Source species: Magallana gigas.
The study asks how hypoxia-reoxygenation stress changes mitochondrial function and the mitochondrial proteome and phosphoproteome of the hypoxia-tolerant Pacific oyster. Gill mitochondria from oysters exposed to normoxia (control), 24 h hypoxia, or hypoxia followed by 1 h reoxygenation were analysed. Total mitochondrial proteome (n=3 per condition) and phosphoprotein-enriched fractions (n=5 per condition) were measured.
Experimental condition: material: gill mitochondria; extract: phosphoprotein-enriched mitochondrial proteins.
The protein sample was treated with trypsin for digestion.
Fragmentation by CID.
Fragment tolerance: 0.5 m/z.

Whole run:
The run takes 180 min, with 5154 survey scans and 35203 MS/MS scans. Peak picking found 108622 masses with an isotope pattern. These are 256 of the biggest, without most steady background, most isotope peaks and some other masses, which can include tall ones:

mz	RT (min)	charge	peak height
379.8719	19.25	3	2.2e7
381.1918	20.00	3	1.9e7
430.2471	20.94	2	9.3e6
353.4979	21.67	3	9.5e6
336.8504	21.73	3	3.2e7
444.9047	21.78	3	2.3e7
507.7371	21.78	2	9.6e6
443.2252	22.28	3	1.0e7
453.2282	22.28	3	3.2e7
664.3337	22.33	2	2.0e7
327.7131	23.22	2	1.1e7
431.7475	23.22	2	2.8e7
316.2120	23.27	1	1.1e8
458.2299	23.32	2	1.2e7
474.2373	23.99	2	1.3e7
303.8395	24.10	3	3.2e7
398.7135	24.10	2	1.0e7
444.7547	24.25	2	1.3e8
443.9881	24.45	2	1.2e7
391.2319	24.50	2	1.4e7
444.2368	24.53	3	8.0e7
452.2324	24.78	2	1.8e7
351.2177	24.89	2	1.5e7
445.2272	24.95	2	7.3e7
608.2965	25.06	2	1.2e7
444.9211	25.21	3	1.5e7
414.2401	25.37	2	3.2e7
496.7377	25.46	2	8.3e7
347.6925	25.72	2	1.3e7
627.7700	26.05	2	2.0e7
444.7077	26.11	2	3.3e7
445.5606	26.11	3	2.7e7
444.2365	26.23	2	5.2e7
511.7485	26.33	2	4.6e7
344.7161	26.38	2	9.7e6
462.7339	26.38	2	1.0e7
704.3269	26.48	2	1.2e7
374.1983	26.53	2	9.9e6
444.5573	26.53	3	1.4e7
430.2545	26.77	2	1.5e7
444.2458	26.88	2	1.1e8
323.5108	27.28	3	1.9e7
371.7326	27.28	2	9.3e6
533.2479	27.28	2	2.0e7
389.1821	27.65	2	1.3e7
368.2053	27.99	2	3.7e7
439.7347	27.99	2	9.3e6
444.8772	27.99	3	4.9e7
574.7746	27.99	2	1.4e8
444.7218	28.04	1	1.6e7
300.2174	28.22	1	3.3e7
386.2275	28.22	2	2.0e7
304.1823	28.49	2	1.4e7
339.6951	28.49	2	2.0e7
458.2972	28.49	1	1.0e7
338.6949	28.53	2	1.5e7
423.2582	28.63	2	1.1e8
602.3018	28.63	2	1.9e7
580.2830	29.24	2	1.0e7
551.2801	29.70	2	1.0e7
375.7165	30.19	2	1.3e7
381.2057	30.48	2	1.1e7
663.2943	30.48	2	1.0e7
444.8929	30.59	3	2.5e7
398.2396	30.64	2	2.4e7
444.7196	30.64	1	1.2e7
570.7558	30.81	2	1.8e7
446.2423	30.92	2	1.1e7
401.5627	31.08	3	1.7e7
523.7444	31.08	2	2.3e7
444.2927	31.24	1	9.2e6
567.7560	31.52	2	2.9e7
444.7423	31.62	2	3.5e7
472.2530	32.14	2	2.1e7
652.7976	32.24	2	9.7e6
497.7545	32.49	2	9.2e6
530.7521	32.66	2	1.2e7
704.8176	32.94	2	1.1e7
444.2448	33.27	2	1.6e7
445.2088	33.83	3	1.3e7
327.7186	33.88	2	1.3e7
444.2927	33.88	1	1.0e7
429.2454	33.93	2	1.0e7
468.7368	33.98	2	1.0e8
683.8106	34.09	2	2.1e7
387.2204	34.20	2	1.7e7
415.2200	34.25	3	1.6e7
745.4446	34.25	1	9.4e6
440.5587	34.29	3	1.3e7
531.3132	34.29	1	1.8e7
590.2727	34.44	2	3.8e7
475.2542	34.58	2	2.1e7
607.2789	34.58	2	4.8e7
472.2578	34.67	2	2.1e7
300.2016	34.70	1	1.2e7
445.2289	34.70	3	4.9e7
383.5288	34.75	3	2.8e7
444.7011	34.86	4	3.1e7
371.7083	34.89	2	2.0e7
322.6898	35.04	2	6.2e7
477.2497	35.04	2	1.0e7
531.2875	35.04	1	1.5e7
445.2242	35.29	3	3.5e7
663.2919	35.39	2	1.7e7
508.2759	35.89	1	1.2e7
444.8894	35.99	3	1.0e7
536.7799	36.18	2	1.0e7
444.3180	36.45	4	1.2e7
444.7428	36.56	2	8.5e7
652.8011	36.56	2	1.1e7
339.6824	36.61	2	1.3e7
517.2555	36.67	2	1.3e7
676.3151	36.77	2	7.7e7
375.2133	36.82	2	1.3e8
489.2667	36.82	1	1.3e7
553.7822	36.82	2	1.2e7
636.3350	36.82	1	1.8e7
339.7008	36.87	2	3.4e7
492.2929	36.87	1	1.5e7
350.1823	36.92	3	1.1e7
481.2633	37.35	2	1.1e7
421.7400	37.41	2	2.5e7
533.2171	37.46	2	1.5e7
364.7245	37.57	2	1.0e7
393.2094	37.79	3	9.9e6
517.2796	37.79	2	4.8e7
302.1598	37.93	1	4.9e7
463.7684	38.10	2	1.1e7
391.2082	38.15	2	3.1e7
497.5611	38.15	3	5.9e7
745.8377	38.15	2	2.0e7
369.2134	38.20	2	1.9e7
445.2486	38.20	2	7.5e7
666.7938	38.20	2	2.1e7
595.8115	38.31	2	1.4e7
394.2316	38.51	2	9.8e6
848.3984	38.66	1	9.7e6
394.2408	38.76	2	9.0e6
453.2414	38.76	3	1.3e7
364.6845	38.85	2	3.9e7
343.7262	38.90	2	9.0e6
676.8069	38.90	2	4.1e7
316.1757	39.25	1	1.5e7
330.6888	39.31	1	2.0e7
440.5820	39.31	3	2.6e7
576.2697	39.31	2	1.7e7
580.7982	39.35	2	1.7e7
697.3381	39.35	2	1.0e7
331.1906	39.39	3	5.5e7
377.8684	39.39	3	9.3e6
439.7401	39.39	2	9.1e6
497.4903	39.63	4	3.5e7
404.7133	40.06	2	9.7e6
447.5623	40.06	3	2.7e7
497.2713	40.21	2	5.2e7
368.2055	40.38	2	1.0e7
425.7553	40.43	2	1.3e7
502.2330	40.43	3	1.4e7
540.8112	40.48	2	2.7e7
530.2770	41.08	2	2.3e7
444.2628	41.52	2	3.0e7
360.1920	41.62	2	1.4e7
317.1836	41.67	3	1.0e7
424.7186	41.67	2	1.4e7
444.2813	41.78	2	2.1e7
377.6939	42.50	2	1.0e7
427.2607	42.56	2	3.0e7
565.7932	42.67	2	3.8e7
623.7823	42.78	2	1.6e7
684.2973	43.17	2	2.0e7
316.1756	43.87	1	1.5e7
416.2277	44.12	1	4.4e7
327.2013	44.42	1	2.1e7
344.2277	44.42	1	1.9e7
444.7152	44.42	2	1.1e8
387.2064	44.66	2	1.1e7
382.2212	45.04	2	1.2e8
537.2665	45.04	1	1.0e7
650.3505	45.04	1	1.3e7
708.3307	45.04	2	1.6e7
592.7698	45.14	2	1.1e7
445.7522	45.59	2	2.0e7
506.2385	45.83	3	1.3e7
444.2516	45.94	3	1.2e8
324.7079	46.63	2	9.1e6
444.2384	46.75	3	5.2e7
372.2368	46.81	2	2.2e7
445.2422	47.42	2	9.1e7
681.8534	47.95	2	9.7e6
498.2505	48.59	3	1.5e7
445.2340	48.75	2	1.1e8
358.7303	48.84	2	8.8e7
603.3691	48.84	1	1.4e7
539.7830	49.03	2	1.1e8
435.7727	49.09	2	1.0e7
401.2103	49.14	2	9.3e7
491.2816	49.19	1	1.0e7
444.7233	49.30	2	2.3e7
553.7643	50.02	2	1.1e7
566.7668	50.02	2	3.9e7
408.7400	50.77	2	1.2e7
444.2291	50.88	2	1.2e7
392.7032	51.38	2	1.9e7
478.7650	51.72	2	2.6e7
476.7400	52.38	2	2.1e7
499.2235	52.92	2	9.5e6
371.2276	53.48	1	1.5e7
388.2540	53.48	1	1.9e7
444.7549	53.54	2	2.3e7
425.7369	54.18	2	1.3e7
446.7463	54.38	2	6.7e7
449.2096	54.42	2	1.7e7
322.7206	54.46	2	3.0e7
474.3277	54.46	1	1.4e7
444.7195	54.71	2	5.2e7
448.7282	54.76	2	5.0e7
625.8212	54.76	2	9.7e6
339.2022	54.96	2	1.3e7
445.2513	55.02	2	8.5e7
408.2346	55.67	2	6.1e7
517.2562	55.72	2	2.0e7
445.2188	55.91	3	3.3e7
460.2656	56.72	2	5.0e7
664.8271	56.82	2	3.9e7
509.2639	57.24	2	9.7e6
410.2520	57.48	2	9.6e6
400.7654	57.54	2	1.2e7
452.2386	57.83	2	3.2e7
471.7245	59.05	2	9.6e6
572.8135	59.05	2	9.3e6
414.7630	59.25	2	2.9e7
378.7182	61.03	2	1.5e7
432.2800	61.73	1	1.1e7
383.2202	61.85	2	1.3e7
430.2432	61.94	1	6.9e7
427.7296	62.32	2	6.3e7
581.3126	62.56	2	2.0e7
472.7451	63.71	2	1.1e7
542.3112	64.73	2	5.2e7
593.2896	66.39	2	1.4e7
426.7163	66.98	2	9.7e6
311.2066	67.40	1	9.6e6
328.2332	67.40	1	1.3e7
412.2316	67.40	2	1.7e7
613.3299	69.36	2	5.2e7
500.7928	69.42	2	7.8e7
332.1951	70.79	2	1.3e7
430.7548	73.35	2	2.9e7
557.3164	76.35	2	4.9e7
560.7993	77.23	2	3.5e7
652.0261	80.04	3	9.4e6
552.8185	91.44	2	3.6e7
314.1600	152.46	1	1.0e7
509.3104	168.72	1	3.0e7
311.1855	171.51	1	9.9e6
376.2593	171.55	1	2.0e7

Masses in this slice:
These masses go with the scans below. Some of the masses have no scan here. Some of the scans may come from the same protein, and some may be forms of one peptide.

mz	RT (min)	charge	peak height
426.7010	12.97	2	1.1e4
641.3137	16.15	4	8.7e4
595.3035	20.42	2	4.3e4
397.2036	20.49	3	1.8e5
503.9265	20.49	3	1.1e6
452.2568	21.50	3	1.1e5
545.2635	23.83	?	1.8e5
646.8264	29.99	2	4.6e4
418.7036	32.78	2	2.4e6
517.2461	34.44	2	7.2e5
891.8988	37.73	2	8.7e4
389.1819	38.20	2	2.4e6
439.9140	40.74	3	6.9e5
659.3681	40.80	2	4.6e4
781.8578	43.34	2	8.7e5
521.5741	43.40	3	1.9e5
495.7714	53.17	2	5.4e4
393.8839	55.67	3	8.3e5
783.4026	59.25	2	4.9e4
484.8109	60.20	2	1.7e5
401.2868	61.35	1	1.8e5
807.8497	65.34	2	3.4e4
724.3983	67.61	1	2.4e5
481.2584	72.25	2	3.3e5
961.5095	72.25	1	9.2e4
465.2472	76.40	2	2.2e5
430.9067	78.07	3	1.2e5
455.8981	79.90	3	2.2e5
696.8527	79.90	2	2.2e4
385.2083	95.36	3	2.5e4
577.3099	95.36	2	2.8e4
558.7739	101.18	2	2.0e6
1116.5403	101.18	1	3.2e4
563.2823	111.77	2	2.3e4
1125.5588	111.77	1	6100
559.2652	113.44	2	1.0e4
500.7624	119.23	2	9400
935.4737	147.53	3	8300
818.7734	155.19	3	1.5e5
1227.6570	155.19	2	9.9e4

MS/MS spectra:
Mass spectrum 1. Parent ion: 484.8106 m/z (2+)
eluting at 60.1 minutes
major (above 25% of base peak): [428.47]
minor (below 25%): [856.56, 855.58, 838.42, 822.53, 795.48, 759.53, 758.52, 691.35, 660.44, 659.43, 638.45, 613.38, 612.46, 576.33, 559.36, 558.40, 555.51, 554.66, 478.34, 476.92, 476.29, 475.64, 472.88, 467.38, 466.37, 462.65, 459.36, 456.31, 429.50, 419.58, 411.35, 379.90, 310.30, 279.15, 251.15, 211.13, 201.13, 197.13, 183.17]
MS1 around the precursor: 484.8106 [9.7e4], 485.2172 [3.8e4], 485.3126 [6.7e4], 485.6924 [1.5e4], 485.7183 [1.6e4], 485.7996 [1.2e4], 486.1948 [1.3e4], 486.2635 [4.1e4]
Fragment assignments: 183.17 a2, 201.13 y2-NH3, 211.13 b2, 310.30 b3, 379.90 y7^2, 411.35 b4, 419.58 y8-H2O^2, 428.47 y8^2, 459.36 y4, 475.64 precursor-H2O^2, 558.40 y5, 559.36 y5+i, 638.45 b6, 659.43 y6, 660.44 y6+i, 758.52 y7, 759.53 y7+i, 822.53 b8, 855.58 y8, 856.56 y8+i
Possible peptides: {"LPVTVQIAK": 0.99}
From: Protein kinase domain-containing protein (A0A8W8HW83, Magallana gigas)

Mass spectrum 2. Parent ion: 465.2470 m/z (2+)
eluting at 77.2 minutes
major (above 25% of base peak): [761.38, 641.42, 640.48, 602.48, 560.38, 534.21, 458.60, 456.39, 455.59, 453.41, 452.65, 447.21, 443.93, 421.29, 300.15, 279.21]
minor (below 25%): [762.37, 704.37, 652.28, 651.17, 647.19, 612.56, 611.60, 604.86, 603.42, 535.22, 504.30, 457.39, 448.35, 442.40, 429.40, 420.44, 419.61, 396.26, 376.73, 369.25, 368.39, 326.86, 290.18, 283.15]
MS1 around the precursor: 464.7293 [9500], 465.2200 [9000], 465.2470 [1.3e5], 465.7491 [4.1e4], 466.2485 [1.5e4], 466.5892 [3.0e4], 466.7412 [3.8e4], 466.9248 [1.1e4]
Fragment assignments: 283.15 b3, 290.18 y2, 396.26 b4, 421.29 y3, 456.39 precursor-H2O^2, 534.21 y4, 535.22 y4+i, 640.48 b6, 647.19 y5, 761.38 y6, 762.37 y6+i
Possible peptides: {"PANILMDR": 0.98}
From: glycine dehydrogenase (aminomethyl-transferring) (CGI_10021361, K1RG52, Magallana gigas)

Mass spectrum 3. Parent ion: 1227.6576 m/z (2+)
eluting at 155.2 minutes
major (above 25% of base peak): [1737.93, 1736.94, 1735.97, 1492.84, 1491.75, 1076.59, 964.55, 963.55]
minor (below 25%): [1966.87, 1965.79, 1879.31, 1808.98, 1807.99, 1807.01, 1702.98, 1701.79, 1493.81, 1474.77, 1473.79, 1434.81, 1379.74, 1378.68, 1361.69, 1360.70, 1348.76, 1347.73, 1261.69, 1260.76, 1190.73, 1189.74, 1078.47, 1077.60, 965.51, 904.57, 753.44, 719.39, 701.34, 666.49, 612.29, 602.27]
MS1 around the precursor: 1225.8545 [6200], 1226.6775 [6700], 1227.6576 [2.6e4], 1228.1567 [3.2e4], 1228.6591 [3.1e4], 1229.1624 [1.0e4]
Fragment assignments: 666.49 y5, 701.34 b8-H2O, 719.39 b8, 753.44 y6, 963.55 y8 or b10, 1076.59 y9, 1077.60 y9+i, 1189.74 y10, 1190.73 y10+i, 1260.76 y11, 1261.69 y11+i, 1347.73 y12, 1348.76 y12+i, 1360.70 b15-H2O, 1361.69 b15-NH3, 1378.68 b15, 1379.74 b15+i, 1434.81 y13, 1473.79 b16-H2O or y14-H2O, 1491.75 y14 or b16, 1701.79 b18, 1702.98 b18+i, 1735.97 y16, 1736.94 y16+i, 1807.01 y17, 1807.99 y17+i
Possible peptides: {"SFGVVSAAPFGSSAILPISWGYIK": 0.90}
From: glycine dehydrogenase (aminomethyl-transferring) (CGI_10021361, K1RG52, Magallana gigas)

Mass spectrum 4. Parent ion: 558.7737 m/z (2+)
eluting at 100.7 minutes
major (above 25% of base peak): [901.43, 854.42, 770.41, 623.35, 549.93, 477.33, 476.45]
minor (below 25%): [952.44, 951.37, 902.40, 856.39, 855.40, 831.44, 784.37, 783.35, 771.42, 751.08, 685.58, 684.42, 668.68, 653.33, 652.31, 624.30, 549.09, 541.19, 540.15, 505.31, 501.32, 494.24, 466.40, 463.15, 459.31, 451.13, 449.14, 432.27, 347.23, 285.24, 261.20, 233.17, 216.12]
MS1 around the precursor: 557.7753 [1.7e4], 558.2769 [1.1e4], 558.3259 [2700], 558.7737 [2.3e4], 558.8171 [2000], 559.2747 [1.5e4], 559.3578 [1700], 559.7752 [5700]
Fragment assignments: 216.12 b2, 347.23 b3, 451.13 y7^2, 459.31 y4-NH3, 476.45 y4, 477.33 y4+i, 494.24 b4, 549.93 precursor-H2O^2, 623.35 y5, 770.41 y6, 771.42 y6+i, 901.43 y7, 902.40 y7+i
Possible peptides: {"TNMFFDTIK": 0.99}
From: glycine dehydrogenase (aminomethyl-transferring) (CGI_10021361, K1RG52, Magallana gigas)

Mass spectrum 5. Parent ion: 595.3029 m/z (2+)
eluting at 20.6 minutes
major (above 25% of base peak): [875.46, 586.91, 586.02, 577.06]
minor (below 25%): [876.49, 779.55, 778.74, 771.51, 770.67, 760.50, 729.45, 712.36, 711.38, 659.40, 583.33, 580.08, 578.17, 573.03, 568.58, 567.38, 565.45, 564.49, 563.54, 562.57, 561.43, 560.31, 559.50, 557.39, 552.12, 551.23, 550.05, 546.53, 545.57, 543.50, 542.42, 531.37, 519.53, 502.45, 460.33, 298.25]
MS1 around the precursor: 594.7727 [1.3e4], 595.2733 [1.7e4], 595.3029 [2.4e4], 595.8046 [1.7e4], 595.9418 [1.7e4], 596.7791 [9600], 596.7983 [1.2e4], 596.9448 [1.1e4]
Fragment assignments: 298.25 b2-NH3, 502.45 y8^2, 531.37 b4, 542.42 y4-H2O, 560.31 y4, 586.02 precursor-H2O^2, 659.40 y5, 760.50 y6, 875.46 y7, 876.49 y7+i
Possible peptides: {"WKDTVQEQR": 0.99}
From: JNK-interacting protein 1 (CGI_10025156, K1Q453, Magallana gigas)

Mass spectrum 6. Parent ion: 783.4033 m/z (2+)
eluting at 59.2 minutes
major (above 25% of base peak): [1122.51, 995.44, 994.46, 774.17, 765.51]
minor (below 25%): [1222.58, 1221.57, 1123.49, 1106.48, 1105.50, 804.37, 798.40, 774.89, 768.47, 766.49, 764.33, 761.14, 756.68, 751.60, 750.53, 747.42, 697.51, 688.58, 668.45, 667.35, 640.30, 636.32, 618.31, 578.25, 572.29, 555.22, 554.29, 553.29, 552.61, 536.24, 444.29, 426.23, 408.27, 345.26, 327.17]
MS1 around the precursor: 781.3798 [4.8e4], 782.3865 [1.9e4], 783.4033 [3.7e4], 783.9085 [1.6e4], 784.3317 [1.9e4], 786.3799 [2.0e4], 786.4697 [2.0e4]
Fragment assignments: 327.17 b4-H2O, 345.26 b4, 426.23 b5-H2O, 444.29 b5, 554.29 b6-H2O, 572.29 b6, 578.25 y5, 697.51 y13^2, 750.53 b8-H2O, 751.60 b8-H2O+i, 768.47 b8, 774.17 precursor-H2O^2, 798.40 y7, 994.46 y9, 995.44 y9+i, 1105.50 y10-NH3, 1106.48 y10-NH3+i, 1122.51 y10, 1123.49 y10+i
Possible peptides: {"ATTAVQPVGYTC[Carbamidomethyl]GLK": 0.99}
From: Non-canonical purine NTP phosphatase/PRRC1 domain-containing protein (A0A8W8I157, Magallana gigas)

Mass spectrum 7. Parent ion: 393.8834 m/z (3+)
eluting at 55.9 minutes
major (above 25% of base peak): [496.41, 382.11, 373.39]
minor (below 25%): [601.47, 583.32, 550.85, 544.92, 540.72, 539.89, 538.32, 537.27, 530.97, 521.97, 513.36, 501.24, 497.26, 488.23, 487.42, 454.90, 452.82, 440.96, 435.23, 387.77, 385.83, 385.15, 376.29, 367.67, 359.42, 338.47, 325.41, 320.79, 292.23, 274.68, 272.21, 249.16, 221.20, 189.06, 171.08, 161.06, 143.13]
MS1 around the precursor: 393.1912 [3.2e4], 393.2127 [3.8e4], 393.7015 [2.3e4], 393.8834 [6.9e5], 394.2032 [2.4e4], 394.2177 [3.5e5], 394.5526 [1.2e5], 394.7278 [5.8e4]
Fragment assignments: 161.06 a2, 189.06 b2, 272.21 y2, 325.41 y8-H2O^3, 373.39 b7^2, 435.23 y3, 452.82 y7^2, 454.90 b8^2, 487.42 y8-H2O^2, 496.41 y8^2, 539.89 y9^2
Possible peptides: {"TSSLDKLYPR": 0.99}
From: glycine dehydrogenase (aminomethyl-transferring) (CGI_10021361, K1RG52, Magallana gigas)

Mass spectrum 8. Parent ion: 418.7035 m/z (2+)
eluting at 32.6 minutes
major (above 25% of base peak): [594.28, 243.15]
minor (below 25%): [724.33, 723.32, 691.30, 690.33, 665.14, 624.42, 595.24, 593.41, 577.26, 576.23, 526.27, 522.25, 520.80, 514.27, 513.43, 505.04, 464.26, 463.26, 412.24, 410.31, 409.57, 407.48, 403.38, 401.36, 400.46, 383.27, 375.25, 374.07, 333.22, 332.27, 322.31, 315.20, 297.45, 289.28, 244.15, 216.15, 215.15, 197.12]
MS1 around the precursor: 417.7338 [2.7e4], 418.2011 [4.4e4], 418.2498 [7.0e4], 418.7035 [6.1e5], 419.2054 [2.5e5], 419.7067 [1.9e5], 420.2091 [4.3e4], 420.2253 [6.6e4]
Fragment assignments: 215.15 a2, 243.15 b2, 332.27 y3, 374.07 b3, 375.25 b3+i, 409.57 precursor-H2O^2, 463.26 y4, 464.26 y4+i, 594.28 y5, 595.24 y5+i, 690.33 b6, 723.32 y6, 724.33 y6+i
Possible peptides: {"LEMMANK": 0.99}
From: glycine dehydrogenase (aminomethyl-transferring) (CGI_10021361, K1RG52, Magallana gigas)

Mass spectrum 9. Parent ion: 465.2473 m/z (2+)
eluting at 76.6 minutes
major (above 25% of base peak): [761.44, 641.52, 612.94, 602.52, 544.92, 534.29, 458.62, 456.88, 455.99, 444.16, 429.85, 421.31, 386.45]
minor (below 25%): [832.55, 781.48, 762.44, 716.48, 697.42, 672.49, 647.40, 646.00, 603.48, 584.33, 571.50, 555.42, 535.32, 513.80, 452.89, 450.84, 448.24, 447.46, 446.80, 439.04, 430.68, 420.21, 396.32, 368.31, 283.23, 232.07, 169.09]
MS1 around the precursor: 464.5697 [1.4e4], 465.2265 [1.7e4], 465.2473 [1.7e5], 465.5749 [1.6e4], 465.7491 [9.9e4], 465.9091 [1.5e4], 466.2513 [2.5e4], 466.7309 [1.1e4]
Same precursor as scan 2. The peaks in common include scan 2's b3, b4, y3, y4, y5 and y6.
Fragment assignments: 169.09 b2, 283.23 b3, 368.31 a4, 396.32 b4, 421.31 y3, 455.99 precursor-H2O^2, 534.29 y4, 535.32 y4+i, 647.40 y5, 761.44 y6, 762.44 y6+i, 832.55 y7
Possible peptides: {"PANILMDR": 0.99}
From: glycine dehydrogenase (aminomethyl-transferring) (CGI_10021361, K1RG52, Magallana gigas)

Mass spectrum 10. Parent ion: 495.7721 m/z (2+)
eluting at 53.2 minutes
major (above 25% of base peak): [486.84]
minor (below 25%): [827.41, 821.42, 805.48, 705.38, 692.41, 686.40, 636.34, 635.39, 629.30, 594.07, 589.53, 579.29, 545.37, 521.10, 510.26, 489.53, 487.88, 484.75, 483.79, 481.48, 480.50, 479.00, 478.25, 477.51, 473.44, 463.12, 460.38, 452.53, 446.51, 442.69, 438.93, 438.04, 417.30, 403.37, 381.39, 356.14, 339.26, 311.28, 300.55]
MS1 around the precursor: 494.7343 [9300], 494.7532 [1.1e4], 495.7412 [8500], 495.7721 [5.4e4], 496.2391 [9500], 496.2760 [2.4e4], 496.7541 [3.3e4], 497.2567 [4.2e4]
Fragment assignments: 339.26 b4-NH3, 460.38 y8^2, 486.84 precursor-H2O^2, 635.39 y5, 636.34 y5+i, 805.48 y7
Possible peptides: {"ANGINFQVK": 0.95}
From: Protein kinase domain-containing protein (A0A8W8HW83, Magallana gigas)

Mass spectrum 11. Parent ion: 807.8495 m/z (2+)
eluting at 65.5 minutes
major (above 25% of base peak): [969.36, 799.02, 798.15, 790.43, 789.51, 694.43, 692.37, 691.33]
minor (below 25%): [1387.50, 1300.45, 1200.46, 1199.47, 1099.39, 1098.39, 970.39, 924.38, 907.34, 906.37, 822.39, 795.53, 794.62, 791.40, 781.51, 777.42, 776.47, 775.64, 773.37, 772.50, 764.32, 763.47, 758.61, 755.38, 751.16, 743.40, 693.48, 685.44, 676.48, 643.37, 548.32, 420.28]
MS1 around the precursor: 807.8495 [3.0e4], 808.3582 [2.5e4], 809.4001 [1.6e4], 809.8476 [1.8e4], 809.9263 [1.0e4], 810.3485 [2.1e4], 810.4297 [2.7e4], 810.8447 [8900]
Fragment assignments: 420.28 y3, 685.44 y11-H2O^2, 691.33 y5, 694.43 y11^2, 799.02 precursor-H2O^2, 822.39 y6, 906.37 b8-H2O, 907.34 b8-NH3, 924.38 b8, 969.36 y7, 970.39 y7+i, 1098.39 y8, 1099.39 y8+i, 1199.47 y9, 1200.46 y9+i, 1300.45 y10, 1387.50 y11
Possible peptides: {"LNSTTEM[Oxidation]MPC[Propionamide]SWK": 0.70, "LNSTTEMM[Oxidation]PC[Propionamide]SWK": 0.05, "other": 0.25}
Too few site-determining ions to place the modification firmly.
From: glycine dehydrogenase (aminomethyl-transferring) (CGI_10021361, K1RG52, Magallana gigas), if the peptide is right

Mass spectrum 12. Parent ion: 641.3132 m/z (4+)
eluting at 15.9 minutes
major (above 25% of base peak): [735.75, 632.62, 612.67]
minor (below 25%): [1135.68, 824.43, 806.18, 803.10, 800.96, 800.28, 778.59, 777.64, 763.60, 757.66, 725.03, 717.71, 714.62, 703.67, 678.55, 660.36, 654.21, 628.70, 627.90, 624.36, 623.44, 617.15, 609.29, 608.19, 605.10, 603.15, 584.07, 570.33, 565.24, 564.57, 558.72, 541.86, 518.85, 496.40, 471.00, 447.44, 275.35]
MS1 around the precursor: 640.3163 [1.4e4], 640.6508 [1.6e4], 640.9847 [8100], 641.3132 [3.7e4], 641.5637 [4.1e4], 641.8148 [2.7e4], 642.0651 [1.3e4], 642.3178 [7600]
Fragment assignments: none
Possible peptides: not identified

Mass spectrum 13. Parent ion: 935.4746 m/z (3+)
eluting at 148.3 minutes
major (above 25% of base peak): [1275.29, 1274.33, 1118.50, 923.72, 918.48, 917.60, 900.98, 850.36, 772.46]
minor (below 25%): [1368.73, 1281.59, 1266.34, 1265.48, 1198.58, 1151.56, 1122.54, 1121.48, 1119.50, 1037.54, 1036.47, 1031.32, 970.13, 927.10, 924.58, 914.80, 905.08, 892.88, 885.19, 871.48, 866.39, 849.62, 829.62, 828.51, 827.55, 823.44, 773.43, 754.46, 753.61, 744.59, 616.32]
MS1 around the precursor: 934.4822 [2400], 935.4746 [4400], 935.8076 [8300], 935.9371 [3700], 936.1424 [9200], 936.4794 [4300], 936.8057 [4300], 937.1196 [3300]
Fragment assignments: 616.32 y5, 753.61 b15-H2O^2 or b7, 772.46 y7, 773.43 y7+i, 827.55 y15^2, 866.39 b8, 871.48 y8, 885.19 y16^2, 970.13 y18^2, 1031.32 y9, 1036.47 b10 or b20-H2O^2, 1118.50 y10, 1119.50 y10+i, 1151.56 b11, 1274.33 y24^2, 1281.59 y11
Possible peptides: {"[Acetyl]-SKPAQQAIGIDLGTTYSC[Carbamidomethyl]VGVFQHGK": 0.90}
From: 71kDa heat shock connate protein (hsp70, Q9XZJ2, Magallana gigas)

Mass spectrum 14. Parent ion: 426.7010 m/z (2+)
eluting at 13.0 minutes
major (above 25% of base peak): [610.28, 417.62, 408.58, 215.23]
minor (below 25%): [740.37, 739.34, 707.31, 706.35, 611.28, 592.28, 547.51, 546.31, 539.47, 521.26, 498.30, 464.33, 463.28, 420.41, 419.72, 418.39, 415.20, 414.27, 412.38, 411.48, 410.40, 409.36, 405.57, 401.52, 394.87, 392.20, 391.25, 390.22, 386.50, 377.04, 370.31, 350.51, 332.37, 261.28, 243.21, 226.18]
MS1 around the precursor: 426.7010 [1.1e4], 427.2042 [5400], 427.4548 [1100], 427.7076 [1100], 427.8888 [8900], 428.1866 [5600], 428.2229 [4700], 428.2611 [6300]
Relative to scan 8, the neutral mass is about 16.00 Da heavier. Recurring here: scan 8's b2, y3 and y4. Shifted by that mass: that scan's b3 to 390.22, b6 to 706.35, y5 to 610.28, y6 to 739.34.
Fragment assignments: 215.23 a2, 243.21 b2, 261.28 y2, 332.37 y3, 370.31 y6^2, 390.22 b3, 391.25 b3+i, 417.62 precursor-H2O^2, 463.28 y4, 464.33 y4+i, 521.26 b4, 592.28 b5, 610.28 y5, 611.28 y5+i, 706.35 b6, 739.34 y6, 740.37 y6+i
Possible peptides: {"LEM[Oxidation]MANK": 0.98}
From: glycine dehydrogenase (aminomethyl-transferring) (CGI_10021361, K1RG52, Magallana gigas)

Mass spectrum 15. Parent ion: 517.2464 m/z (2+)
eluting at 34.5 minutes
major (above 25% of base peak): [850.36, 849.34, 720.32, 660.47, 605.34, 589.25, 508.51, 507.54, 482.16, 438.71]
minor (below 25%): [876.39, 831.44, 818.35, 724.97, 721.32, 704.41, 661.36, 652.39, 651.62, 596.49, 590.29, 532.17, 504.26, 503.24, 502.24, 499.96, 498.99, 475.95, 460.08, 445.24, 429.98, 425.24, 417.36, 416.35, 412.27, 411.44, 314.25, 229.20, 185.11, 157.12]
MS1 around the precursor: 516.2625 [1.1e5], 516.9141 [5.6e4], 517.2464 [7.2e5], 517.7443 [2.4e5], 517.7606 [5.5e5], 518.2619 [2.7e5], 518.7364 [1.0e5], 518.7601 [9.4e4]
Fragment assignments: 157.12 a2, 185.11 b2, 314.25 b3, 416.35 y7-H2O^2, 425.24 y7^2, 445.24 b4, 502.24 y4, 503.24 y4+i, 504.26 a5, 508.51 precursor-H2O^2, 532.17 b5, 589.25 y5, 590.29 y5+i, 720.32 y6, 721.32 y6+i, 831.44 y7-H2O, 849.34 y7, 850.36 y7+i
Possible peptides: {"AIEMSPEEK": 0.99}
From: Outer dynein arm-docking complex subunit 4 (A0A8W8L5T0, Magallana gigas)

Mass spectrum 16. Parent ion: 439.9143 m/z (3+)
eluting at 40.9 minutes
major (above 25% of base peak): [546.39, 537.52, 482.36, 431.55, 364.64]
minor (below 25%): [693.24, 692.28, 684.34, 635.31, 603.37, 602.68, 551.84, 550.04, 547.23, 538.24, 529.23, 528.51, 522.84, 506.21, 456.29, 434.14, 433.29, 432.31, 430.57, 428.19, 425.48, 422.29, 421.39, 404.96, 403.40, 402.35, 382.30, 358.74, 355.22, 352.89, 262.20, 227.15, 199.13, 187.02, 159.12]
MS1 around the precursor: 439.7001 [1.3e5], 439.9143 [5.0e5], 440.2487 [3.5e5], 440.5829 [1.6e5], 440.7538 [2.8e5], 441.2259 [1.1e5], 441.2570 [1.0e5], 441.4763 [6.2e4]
Fragment assignments: 199.13 a2, 227.15 b2, 355.22 b3, 364.64 y10^3, 403.40 y7^2, 430.57 b9-H2O^2, 431.55 y8^2, 456.29 b4, 482.36 y9^2, 537.52 y10-H2O^2, 546.39 y10^2
Possible peptides: {"LIQTGPPGLHER": 0.90}
From: UTP--glucose-1-phosphate uridylyltransferase (A0A8W8ICT5, Magallana gigas)

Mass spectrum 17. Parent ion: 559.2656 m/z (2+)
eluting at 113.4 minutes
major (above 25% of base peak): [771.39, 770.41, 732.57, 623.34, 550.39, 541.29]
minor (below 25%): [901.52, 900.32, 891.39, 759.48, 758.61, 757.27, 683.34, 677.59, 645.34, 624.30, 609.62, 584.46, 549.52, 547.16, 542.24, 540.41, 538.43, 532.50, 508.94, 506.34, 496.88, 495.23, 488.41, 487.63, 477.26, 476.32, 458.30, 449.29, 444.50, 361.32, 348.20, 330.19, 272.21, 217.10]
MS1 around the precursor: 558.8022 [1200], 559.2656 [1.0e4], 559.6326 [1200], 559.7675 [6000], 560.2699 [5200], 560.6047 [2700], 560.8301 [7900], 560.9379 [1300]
Against scan 4, the neutral mass is about 0.98 Da heavier. Recurring here: scan 4's y4, y5, y6 and y7.
Fragment assignments: 217.10 b2, 330.19 b3-H2O, 348.20 b3, 361.32 y3, 458.30 y4-H2O, 476.32 y4, 495.23 b4, 508.94 y8^2, 550.39 precursor-H2O^2, 623.34 y5, 757.27 b6, 770.41 y6, 771.39 y6+i, 901.52 y7
Possible peptides: {"TN[Deamidated]MFFDTIK": 0.98}
From: glycine dehydrogenase (aminomethyl-transferring) (CGI_10021361, K1RG52, Magallana gigas)

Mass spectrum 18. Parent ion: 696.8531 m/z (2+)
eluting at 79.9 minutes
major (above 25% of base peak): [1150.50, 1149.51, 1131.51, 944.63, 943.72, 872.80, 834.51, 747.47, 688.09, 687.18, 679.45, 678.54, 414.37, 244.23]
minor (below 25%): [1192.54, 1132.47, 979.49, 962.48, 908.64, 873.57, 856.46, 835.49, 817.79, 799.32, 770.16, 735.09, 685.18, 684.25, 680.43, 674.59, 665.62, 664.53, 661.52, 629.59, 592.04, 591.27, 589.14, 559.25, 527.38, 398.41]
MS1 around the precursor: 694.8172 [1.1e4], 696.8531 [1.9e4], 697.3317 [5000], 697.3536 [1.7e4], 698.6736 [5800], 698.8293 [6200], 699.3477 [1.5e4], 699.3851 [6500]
Fragment assignments: 244.23 y2, 414.37 y4, 527.38 y5, 559.25 b5, 688.09 precursor-H2O^2, 747.47 y7, 834.51 y8, 835.49 y8+i, 962.48 y9 or b9-NH3, 979.49 b9, 1131.51 b11-H2O, 1132.47 b11-H2O+i, 1149.51 b11, 1150.50 b11+i, 1192.54 y11
Possible peptides: {"LSDDQSGYLGIPK": 0.99}
From: Adenosylhomocysteinase (CGI_10020662, K1RW85, Magallana gigas)

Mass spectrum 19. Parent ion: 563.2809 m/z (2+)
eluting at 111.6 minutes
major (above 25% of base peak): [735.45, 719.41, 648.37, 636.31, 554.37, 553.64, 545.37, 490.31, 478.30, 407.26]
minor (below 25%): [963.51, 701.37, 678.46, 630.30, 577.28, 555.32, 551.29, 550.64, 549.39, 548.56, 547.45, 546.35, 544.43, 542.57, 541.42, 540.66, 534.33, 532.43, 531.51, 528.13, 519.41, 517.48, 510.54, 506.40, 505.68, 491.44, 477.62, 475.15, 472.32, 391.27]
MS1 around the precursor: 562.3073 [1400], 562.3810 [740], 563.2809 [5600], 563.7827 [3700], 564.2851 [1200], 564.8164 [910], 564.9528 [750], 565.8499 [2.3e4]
Compared with scan 3, the neutral mass is about 1328.75 Da lighter. Shared peaks include that scan's b8. Moved by the same mass: scan 3's y16 to 407.26 (y4 here), y17 to 478.30 (y5 here).
Fragment assignments: 391.27 b4, 407.26 y4, 472.32 b5-H2O, 478.30 y5, 490.31 b5, 491.44 b5+i, 554.37 precursor-H2O^2, 577.28 b6, 630.30 b7-H2O, 636.31 y7, 648.37 b7, 701.37 b8-H2O, 719.41 b8, 735.45 y8, 963.51 b10
Possible peptides: {"SFGVVSAAPFGS": 0.99}
From: glycine dehydrogenase (aminomethyl-transferring) (CGI_10021361, K1RG52, Magallana gigas)

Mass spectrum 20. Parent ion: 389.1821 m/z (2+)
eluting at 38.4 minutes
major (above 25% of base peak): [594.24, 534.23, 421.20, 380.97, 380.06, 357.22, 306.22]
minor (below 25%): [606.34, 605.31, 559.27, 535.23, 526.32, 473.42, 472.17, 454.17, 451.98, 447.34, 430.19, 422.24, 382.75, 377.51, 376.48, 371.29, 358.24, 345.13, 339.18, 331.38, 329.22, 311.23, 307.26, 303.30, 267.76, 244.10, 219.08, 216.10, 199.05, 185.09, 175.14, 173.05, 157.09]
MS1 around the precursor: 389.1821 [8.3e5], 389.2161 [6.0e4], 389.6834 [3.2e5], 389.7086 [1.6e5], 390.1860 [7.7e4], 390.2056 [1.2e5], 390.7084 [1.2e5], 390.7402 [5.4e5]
Fragment assignments: 157.09 y1-H2O, 173.05 b2, 175.14 y1, 216.10 a3, 244.10 b3, 267.76 y4^2, 303.30 y5^2, 306.22 y2, 329.22 a4, 339.18 b4-H2O, 357.22 b4, 358.24 b4+i, 380.06 precursor-H2O^2, 421.20 y3, 422.24 y3+i, 454.17 b5-H2O, 472.17 b5, 534.23 y4, 535.23 y4+i, 605.31 y5, 606.34 y5+i
Possible peptides: {"N[Deamidated]GAIDMR": 0.99}
From: glycine dehydrogenase (aminomethyl-transferring) (CGI_10021361, K1RG52, Magallana gigas)

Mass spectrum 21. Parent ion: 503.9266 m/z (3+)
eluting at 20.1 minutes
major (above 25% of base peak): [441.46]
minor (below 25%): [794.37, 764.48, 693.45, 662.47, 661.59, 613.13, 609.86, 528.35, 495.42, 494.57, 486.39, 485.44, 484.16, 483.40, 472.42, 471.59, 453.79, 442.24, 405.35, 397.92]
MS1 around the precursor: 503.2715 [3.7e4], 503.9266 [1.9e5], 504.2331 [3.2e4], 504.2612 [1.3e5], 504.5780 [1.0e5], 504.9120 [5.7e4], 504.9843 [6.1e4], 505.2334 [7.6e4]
Fragment assignments: none
Possible peptides: no peptide assigned

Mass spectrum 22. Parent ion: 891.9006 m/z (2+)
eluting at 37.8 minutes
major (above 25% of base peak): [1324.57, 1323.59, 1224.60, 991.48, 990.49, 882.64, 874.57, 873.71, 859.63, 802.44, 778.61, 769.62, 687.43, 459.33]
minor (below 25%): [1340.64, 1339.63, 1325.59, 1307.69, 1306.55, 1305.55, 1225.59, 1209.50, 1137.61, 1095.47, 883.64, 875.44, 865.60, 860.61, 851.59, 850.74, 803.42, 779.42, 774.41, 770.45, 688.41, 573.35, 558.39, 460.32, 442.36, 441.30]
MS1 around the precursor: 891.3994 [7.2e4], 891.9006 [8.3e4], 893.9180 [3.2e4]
Fragment assignments: 441.30 y4-H2O, 459.33 y4, 460.32 y4+i, 558.39 b5, 573.35 y5, 687.43 y6, 688.41 y6+i, 774.41 b7-H2O, 778.61 y14^2, 802.44 y7, 803.42 y7+i, 882.64 precursor-H2O^2, 990.49 y9, 991.48 y9+i, 1095.47 b10, 1137.61 y10, 1209.50 b11, 1224.60 y11, 1225.59 y11+i, 1305.55 b12-H2O, 1323.59 b12, 1324.57 b12+i, 1339.63 y12, 1340.64 y12+i
Possible peptides: {"LLSEDSM[Oxidation]TSDNNPTNK isolated at M+1": 0.99}
From: Outer dynein arm-docking complex subunit 4 (A0A8W8L5T0, Magallana gigas)

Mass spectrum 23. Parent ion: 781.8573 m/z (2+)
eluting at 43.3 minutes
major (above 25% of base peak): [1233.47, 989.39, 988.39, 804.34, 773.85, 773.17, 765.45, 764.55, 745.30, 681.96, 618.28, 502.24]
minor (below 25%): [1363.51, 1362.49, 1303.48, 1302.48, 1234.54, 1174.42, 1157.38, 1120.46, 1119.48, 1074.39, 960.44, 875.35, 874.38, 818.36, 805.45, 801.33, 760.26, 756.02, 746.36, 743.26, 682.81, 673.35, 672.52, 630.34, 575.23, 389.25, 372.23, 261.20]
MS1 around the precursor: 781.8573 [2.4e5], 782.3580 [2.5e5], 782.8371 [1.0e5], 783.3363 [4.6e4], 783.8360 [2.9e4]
Fragment assignments: 261.20 y2, 372.23 y3-NH3, 389.25 y3, 502.24 y4, 575.23 b5, 630.34 y5, 681.96 y11^2, 745.30 y6, 746.36 y6+i, 773.17 precursor-H2O^2, 773.85 precursor-NH3^2, 801.33 b7-NH3, 818.36 b7, 874.38 y7, 875.35 y7+i, 988.39 y8, 989.39 y8+i, 1119.48 y9, 1120.46 y9+i, 1157.38 b10-NH3, 1174.42 b10, 1233.47 y10, 1234.54 y10+i, 1302.48 b11, 1303.48 b11+i, 1362.49 y11, 1363.51 y11+i
Possible peptides: {"TVENMNEDQLQNK": 0.99}
From: Outer dynein arm-docking complex subunit 4 (A0A8W8L5T0, Magallana gigas)

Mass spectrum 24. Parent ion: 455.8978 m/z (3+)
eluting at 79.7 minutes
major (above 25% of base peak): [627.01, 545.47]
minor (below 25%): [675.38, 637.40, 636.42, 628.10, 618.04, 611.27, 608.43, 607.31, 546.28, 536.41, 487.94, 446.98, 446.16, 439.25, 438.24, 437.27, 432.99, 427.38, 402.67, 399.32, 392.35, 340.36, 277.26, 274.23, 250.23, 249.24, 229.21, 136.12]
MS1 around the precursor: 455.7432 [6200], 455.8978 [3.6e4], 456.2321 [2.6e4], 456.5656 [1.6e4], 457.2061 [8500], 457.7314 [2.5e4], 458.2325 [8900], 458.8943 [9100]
Fragment assignments: 136.12 immonium Y, 249.24 a2, 277.26 b2, 392.35 b3, 487.94 y8^2, 536.41 y9-H2O^2, 545.47 y9^2, 627.01 y10^2
Possible peptides: {"IYDGLEYLHSR": 0.99}
From: Outer dynein arm-docking complex subunit 4 (A0A8W8L5T0, Magallana gigas)

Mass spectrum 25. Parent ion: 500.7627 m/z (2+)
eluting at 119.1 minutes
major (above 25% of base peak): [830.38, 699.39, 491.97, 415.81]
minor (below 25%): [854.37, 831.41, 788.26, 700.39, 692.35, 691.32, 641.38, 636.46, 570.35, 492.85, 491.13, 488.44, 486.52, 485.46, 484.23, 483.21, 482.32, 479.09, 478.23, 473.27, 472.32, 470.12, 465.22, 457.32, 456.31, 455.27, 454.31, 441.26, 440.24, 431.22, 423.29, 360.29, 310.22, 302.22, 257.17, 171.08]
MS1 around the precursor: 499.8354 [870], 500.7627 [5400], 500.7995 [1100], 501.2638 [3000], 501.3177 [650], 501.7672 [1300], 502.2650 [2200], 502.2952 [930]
Fragment assignments: 171.08 b2, 302.22 b3, 310.22 y2, 415.81 y6^2, 423.29 y3, 431.22 b4, 472.32 y7^2, 491.97 precursor-H2O^2, 570.35 y4, 691.32 b6, 692.35 b6+i, 699.39 y5, 700.39 y5+i, 830.38 y6, 831.41 y6+i, 854.37 b7
Possible peptides: {"GLMEFLYK": 0.99}
From: Amine oxidase (A0A8W8I186, Magallana gigas)

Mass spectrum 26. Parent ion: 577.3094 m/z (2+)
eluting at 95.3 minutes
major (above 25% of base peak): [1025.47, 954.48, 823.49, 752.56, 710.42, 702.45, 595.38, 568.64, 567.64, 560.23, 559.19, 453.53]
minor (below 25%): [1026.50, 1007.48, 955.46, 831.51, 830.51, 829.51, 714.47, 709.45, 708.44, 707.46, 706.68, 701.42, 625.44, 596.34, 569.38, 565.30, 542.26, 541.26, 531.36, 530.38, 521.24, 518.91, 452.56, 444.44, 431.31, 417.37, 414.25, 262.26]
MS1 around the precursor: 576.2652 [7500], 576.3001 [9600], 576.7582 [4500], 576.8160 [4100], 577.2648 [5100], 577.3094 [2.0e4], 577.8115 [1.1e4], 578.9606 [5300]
Fragment assignments: 431.31 y4-NH3, 444.44 b4, 541.26 b5-H2O, 542.26 b5-NH3, 559.19 b5, 560.23 b5+i, 568.64 precursor-H2O^2, 595.38 y5, 596.34 y5+i, 710.42 y6, 823.49 y7, 954.48 y8, 955.46 y8+i, 1007.48 b9, 1025.47 y9, 1026.50 y9+i
Possible peptides: {"KAMLDFIGMK": 0.99}
From: glycine dehydrogenase (aminomethyl-transferring) (CGI_10021361, K1RG52, Magallana gigas)

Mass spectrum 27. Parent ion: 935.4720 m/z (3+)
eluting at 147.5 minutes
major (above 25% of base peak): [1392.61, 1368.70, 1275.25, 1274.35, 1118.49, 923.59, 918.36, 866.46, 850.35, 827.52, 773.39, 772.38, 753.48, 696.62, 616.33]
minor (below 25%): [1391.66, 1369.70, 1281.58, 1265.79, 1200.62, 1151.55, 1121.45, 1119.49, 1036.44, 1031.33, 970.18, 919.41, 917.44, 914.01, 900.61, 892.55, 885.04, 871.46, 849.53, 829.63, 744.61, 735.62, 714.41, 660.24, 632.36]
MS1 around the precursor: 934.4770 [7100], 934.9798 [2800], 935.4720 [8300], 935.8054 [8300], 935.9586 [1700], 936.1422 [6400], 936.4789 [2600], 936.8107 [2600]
The same precursor as scan 13. Recurring here: scan 13's y7, y8, y10, y11, y15^2, y16^2, y18^2 and y24^2.
Fragment assignments: 616.33 y5, 753.48 b7 or b15-H2O^2, 772.38 y7, 773.39 y7+i, 827.52 y15^2, 866.46 b8, 871.46 y8, 885.04 y16^2, 892.55 y25^3, 923.59 b9, 970.18 y18^2, 1036.44 b10 or b20-H2O^2, 1118.49 y10, 1119.49 y10+i, 1151.55 b11, 1274.35 y24^2, 1281.58 y11
Possible peptides: {"[Acetyl]-SKPAQQAIGIDLGTTYSC[Carbamidomethyl]VGVFQHGK": 0.99}
From: 71kDa heat shock connate protein (hsp70, Q9XZJ2, Magallana gigas)

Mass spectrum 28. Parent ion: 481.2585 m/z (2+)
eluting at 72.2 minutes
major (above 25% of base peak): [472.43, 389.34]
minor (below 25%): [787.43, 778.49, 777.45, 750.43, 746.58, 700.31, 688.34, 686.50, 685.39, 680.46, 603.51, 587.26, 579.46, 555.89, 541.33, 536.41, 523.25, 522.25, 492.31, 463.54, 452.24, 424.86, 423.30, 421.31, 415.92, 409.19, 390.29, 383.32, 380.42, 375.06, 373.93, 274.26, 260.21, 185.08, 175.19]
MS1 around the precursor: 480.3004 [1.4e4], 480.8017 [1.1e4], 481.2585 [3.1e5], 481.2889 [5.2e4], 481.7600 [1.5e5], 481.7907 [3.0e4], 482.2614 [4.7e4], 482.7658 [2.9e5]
Fragment assignments: 274.26 y2, 380.42 y7-H2O^2, 389.34 y7^2, 421.31 y3, 424.86 y8^2, 472.43 precursor-H2O^2, 492.31 y4, 777.45 y7, 778.49 y7+i, 787.43 b8
Possible peptides: {"[Acetyl]-AAPTSAFVR": 0.99}
From: UTP--glucose-1-phosphate uridylyltransferase (A0A8W8ICT5, Magallana gigas)

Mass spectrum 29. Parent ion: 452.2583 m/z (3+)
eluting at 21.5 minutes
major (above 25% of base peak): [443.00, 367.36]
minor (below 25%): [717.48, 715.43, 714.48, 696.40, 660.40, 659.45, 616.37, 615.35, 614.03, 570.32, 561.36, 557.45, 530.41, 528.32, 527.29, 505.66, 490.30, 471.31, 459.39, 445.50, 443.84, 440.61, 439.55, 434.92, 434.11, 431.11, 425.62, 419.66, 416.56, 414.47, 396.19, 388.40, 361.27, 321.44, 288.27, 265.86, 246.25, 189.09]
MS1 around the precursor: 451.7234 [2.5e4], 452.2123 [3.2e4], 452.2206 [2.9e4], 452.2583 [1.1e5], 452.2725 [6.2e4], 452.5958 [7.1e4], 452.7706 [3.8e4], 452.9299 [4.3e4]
Fragment assignments: 388.40 y3, 414.47 y8^2, 434.11 y9-H2O^2 or y9-NH3^2, 443.00 y9^2, 459.39 y4, 471.31 b4, 528.32 b5, 530.41 y5, 557.45 y11^2, 614.03 y12^2, 659.45 y6, 696.40 b7
Possible peptides: {"KLNDGPAEAAIKK": 0.90}
From: Outer dynein arm-docking complex subunit 4 (A0A8W8L5T0, Magallana gigas)

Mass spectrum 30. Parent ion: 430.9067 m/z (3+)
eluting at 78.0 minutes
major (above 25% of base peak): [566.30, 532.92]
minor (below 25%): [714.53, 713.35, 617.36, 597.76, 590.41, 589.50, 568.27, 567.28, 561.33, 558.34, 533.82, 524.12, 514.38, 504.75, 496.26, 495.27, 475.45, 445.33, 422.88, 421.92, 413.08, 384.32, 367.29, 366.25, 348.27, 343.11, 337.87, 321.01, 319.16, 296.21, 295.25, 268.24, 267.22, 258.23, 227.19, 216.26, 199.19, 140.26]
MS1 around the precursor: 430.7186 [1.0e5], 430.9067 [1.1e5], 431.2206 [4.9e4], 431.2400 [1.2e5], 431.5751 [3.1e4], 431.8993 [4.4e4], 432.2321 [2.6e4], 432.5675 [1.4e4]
Fragment assignments: 199.19 a2, 227.19 b2, 258.23 y2-NH3, 475.45 y8^2, 532.92 y9^2, 561.33 y5, 589.50 y10^2, 617.36 b5, 713.35 b6-NH3
Possible peptides: {"LLDQFINDGKK": 0.99}
From: UTP--glucose-1-phosphate uridylyltransferase (A0A8W8ICT5, Magallana gigas)

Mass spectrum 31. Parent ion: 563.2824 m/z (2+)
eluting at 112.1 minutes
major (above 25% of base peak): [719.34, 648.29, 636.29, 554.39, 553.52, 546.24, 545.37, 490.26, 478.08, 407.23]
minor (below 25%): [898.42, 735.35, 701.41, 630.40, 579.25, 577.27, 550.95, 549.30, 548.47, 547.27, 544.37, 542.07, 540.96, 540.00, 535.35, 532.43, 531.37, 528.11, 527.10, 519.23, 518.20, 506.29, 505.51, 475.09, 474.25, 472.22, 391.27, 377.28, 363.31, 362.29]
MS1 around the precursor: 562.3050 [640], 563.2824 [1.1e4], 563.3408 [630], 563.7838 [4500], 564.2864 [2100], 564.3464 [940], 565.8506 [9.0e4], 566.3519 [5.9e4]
The same precursor as scan 19. The peaks in common include scan 19's b5, b6, b7, b8, y4, y5, y7 and y8.
Fragment assignments: 391.27 b4, 407.23 y4, 472.22 b5-H2O, 478.08 y5, 490.26 b5, 531.37 y6-H2O, 549.30 y6, 554.39 precursor-H2O^2, 577.27 b6, 630.40 b7-H2O, 636.29 y7, 648.29 b7, 701.41 b8-H2O, 719.34 b8, 735.35 y8
Possible peptides: {"SFGVVSAAPFGS": 0.90}
From: glycine dehydrogenase (aminomethyl-transferring) (CGI_10021361, K1RG52, Magallana gigas)

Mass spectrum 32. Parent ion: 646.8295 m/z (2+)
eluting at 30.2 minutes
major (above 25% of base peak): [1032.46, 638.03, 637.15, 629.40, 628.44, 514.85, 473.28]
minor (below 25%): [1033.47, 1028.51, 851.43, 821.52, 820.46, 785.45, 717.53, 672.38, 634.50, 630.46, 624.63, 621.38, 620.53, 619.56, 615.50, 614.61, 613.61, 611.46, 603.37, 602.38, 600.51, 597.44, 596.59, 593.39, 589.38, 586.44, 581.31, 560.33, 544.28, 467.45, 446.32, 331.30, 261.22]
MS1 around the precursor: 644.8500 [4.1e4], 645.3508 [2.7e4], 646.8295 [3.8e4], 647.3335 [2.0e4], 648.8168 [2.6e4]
Fragment assignments: 261.22 y2, 473.28 y4, 514.85 y9^2, 544.28 y5, 596.59 y10^2, 621.38 b5, 638.03 precursor-H2O^2, 672.38 y6, 785.45 y7, 820.46 b7, 821.52 b7+i, 1028.51 y9, 1032.46 b9, 1033.47 b9+i
Possible peptides: {"TYNELKAPDNK": 0.99}
From: UTP--glucose-1-phosphate uridylyltransferase (A0A8W8ICT5, Magallana gigas)

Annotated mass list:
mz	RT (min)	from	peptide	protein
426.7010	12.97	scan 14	LEM[Oxidation]MANK	glycine dehydrogenase (aminomethyl-transferring) (K1RG52)
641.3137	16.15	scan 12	unknown	-
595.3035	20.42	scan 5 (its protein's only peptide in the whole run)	WKDTVQEQR	JNK-interacting protein 1 (K1Q453) (rests on one peptide)
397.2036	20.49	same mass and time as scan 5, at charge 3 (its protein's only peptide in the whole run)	WKDTVQEQR	JNK-interacting protein 1 (K1Q453) (rests on one peptide)
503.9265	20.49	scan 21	unknown	-
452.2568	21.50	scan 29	KLNDGPAEAAIKK	Outer dynein arm-docking complex subunit 4 (A0A8W8L5T0)
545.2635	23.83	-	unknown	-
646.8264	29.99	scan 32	TYNELKAPDNK	UTP--glucose-1-phosphate uridylyltransferase (A0A8W8ICT5)
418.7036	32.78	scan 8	LEMMANK	glycine dehydrogenase (aminomethyl-transferring) (K1RG52)
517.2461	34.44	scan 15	AIEMSPEEK	Outer dynein arm-docking complex subunit 4 (A0A8W8L5T0)
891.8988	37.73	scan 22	LLSEDSM[Oxidation]TSDNNPTNK isolated at M+1	Outer dynein arm-docking complex subunit 4 (A0A8W8L5T0)
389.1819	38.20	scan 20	N[Deamidated]GAIDMR	glycine dehydrogenase (aminomethyl-transferring) (K1RG52)
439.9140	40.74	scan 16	LIQTGPPGLHER	UTP--glucose-1-phosphate uridylyltransferase (A0A8W8ICT5)
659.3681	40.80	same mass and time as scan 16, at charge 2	LIQTGPPGLHER	UTP--glucose-1-phosphate uridylyltransferase (A0A8W8ICT5)
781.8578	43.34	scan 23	TVENMNEDQLQNK	Outer dynein arm-docking complex subunit 4 (A0A8W8L5T0)
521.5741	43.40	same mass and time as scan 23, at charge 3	TVENMNEDQLQNK	Outer dynein arm-docking complex subunit 4 (A0A8W8L5T0)
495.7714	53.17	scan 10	ANGINFQVK	Protein kinase domain-containing protein (A0A8W8HW83)
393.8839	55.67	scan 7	TSSLDKLYPR	glycine dehydrogenase (aminomethyl-transferring) (K1RG52)
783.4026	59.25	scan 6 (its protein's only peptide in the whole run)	ATTAVQPVGYTC[Carbamidomethyl]GLK	Non-canonical purine NTP phosphatase/PRRC1 domain-containing protein (A0A8W8I157) (rests on one peptide)
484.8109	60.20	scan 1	LPVTVQIAK	Protein kinase domain-containing protein (A0A8W8HW83)
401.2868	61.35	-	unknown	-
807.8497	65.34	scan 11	LNSTTEM[Oxidation]MPC[Propionamide]SWK (uncertain)	glycine dehydrogenase (aminomethyl-transferring) (K1RG52), if the peptide is right
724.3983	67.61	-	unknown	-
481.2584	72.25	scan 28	[Acetyl]-AAPTSAFVR	UTP--glucose-1-phosphate uridylyltransferase (A0A8W8ICT5)
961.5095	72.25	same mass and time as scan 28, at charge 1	[Acetyl]-AAPTSAFVR	UTP--glucose-1-phosphate uridylyltransferase (A0A8W8ICT5)
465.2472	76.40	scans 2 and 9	PANILMDR	glycine dehydrogenase (aminomethyl-transferring) (K1RG52)
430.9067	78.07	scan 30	LLDQFINDGKK	UTP--glucose-1-phosphate uridylyltransferase (A0A8W8ICT5)
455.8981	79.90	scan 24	IYDGLEYLHSR	Outer dynein arm-docking complex subunit 4 (A0A8W8L5T0)
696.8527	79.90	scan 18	LSDDQSGYLGIPK	Adenosylhomocysteinase (K1RW85)
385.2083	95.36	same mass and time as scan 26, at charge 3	KAMLDFIGMK	glycine dehydrogenase (aminomethyl-transferring) (K1RG52)
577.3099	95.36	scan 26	KAMLDFIGMK	glycine dehydrogenase (aminomethyl-transferring) (K1RG52)
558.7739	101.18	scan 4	TNMFFDTIK	glycine dehydrogenase (aminomethyl-transferring) (K1RG52)
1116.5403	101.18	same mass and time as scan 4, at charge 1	TNMFFDTIK	glycine dehydrogenase (aminomethyl-transferring) (K1RG52)
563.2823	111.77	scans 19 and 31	SFGVVSAAPFGS	glycine dehydrogenase (aminomethyl-transferring) (K1RG52)
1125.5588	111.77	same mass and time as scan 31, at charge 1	SFGVVSAAPFGS	glycine dehydrogenase (aminomethyl-transferring) (K1RG52)
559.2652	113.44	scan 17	TN[Deamidated]MFFDTIK	glycine dehydrogenase (aminomethyl-transferring) (K1RG52)
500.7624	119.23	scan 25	GLMEFLYK	Amine oxidase (A0A8W8I186)
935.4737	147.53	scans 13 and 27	[Acetyl]-SKPAQQAIGIDLGTTYSC[Carbamidomethyl]VGVFQHGK	hsp70
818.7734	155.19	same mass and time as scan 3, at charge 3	SFGVVSAAPFGSSAILPISWGYIK	glycine dehydrogenase (aminomethyl-transferring) (K1RG52)
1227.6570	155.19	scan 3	SFGVVSAAPFGSSAILPISWGYIK	glycine dehydrogenase (aminomethyl-transferring) (K1RG52)

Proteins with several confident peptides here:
- Scans 1 and 10: 2 peptides of Protein kinase domain-containing protein (A0A8W8HW83, Magallana gigas). These scans cover residues 294-302 and 380-388 of its 645 residues.
- Scans 2, 3, 4, 7, 8, 9, 14, 17, 19, 20, 26 and 31: 8 peptides of glycine dehydrogenase (aminomethyl-transferring) (CGI_10021361, K1RG52, Magallana gigas). These scans cover residues 66-75, 92-101, 112-119, 136-142, 447-455, 690-696 and 815-838 of its 1243 residues. Scan 11 may belong here too.
- Scans 15, 22, 23, 24 and 29: 5 peptides of Outer dynein arm-docking complex subunit 4 (A0A8W8L5T0, Magallana gigas). These scans cover residues 46-54, 213-228, 234-244, 308-320 and 474-486 of its 935 residues.
- Scans 16, 28, 30 and 32: 4 peptides of UTP--glucose-1-phosphate uridylyltransferase (A0A8W8ICT5, Magallana gigas). These scans cover residues 449-457, 487-498, 536-546 and 680-690 of its 1019 residues.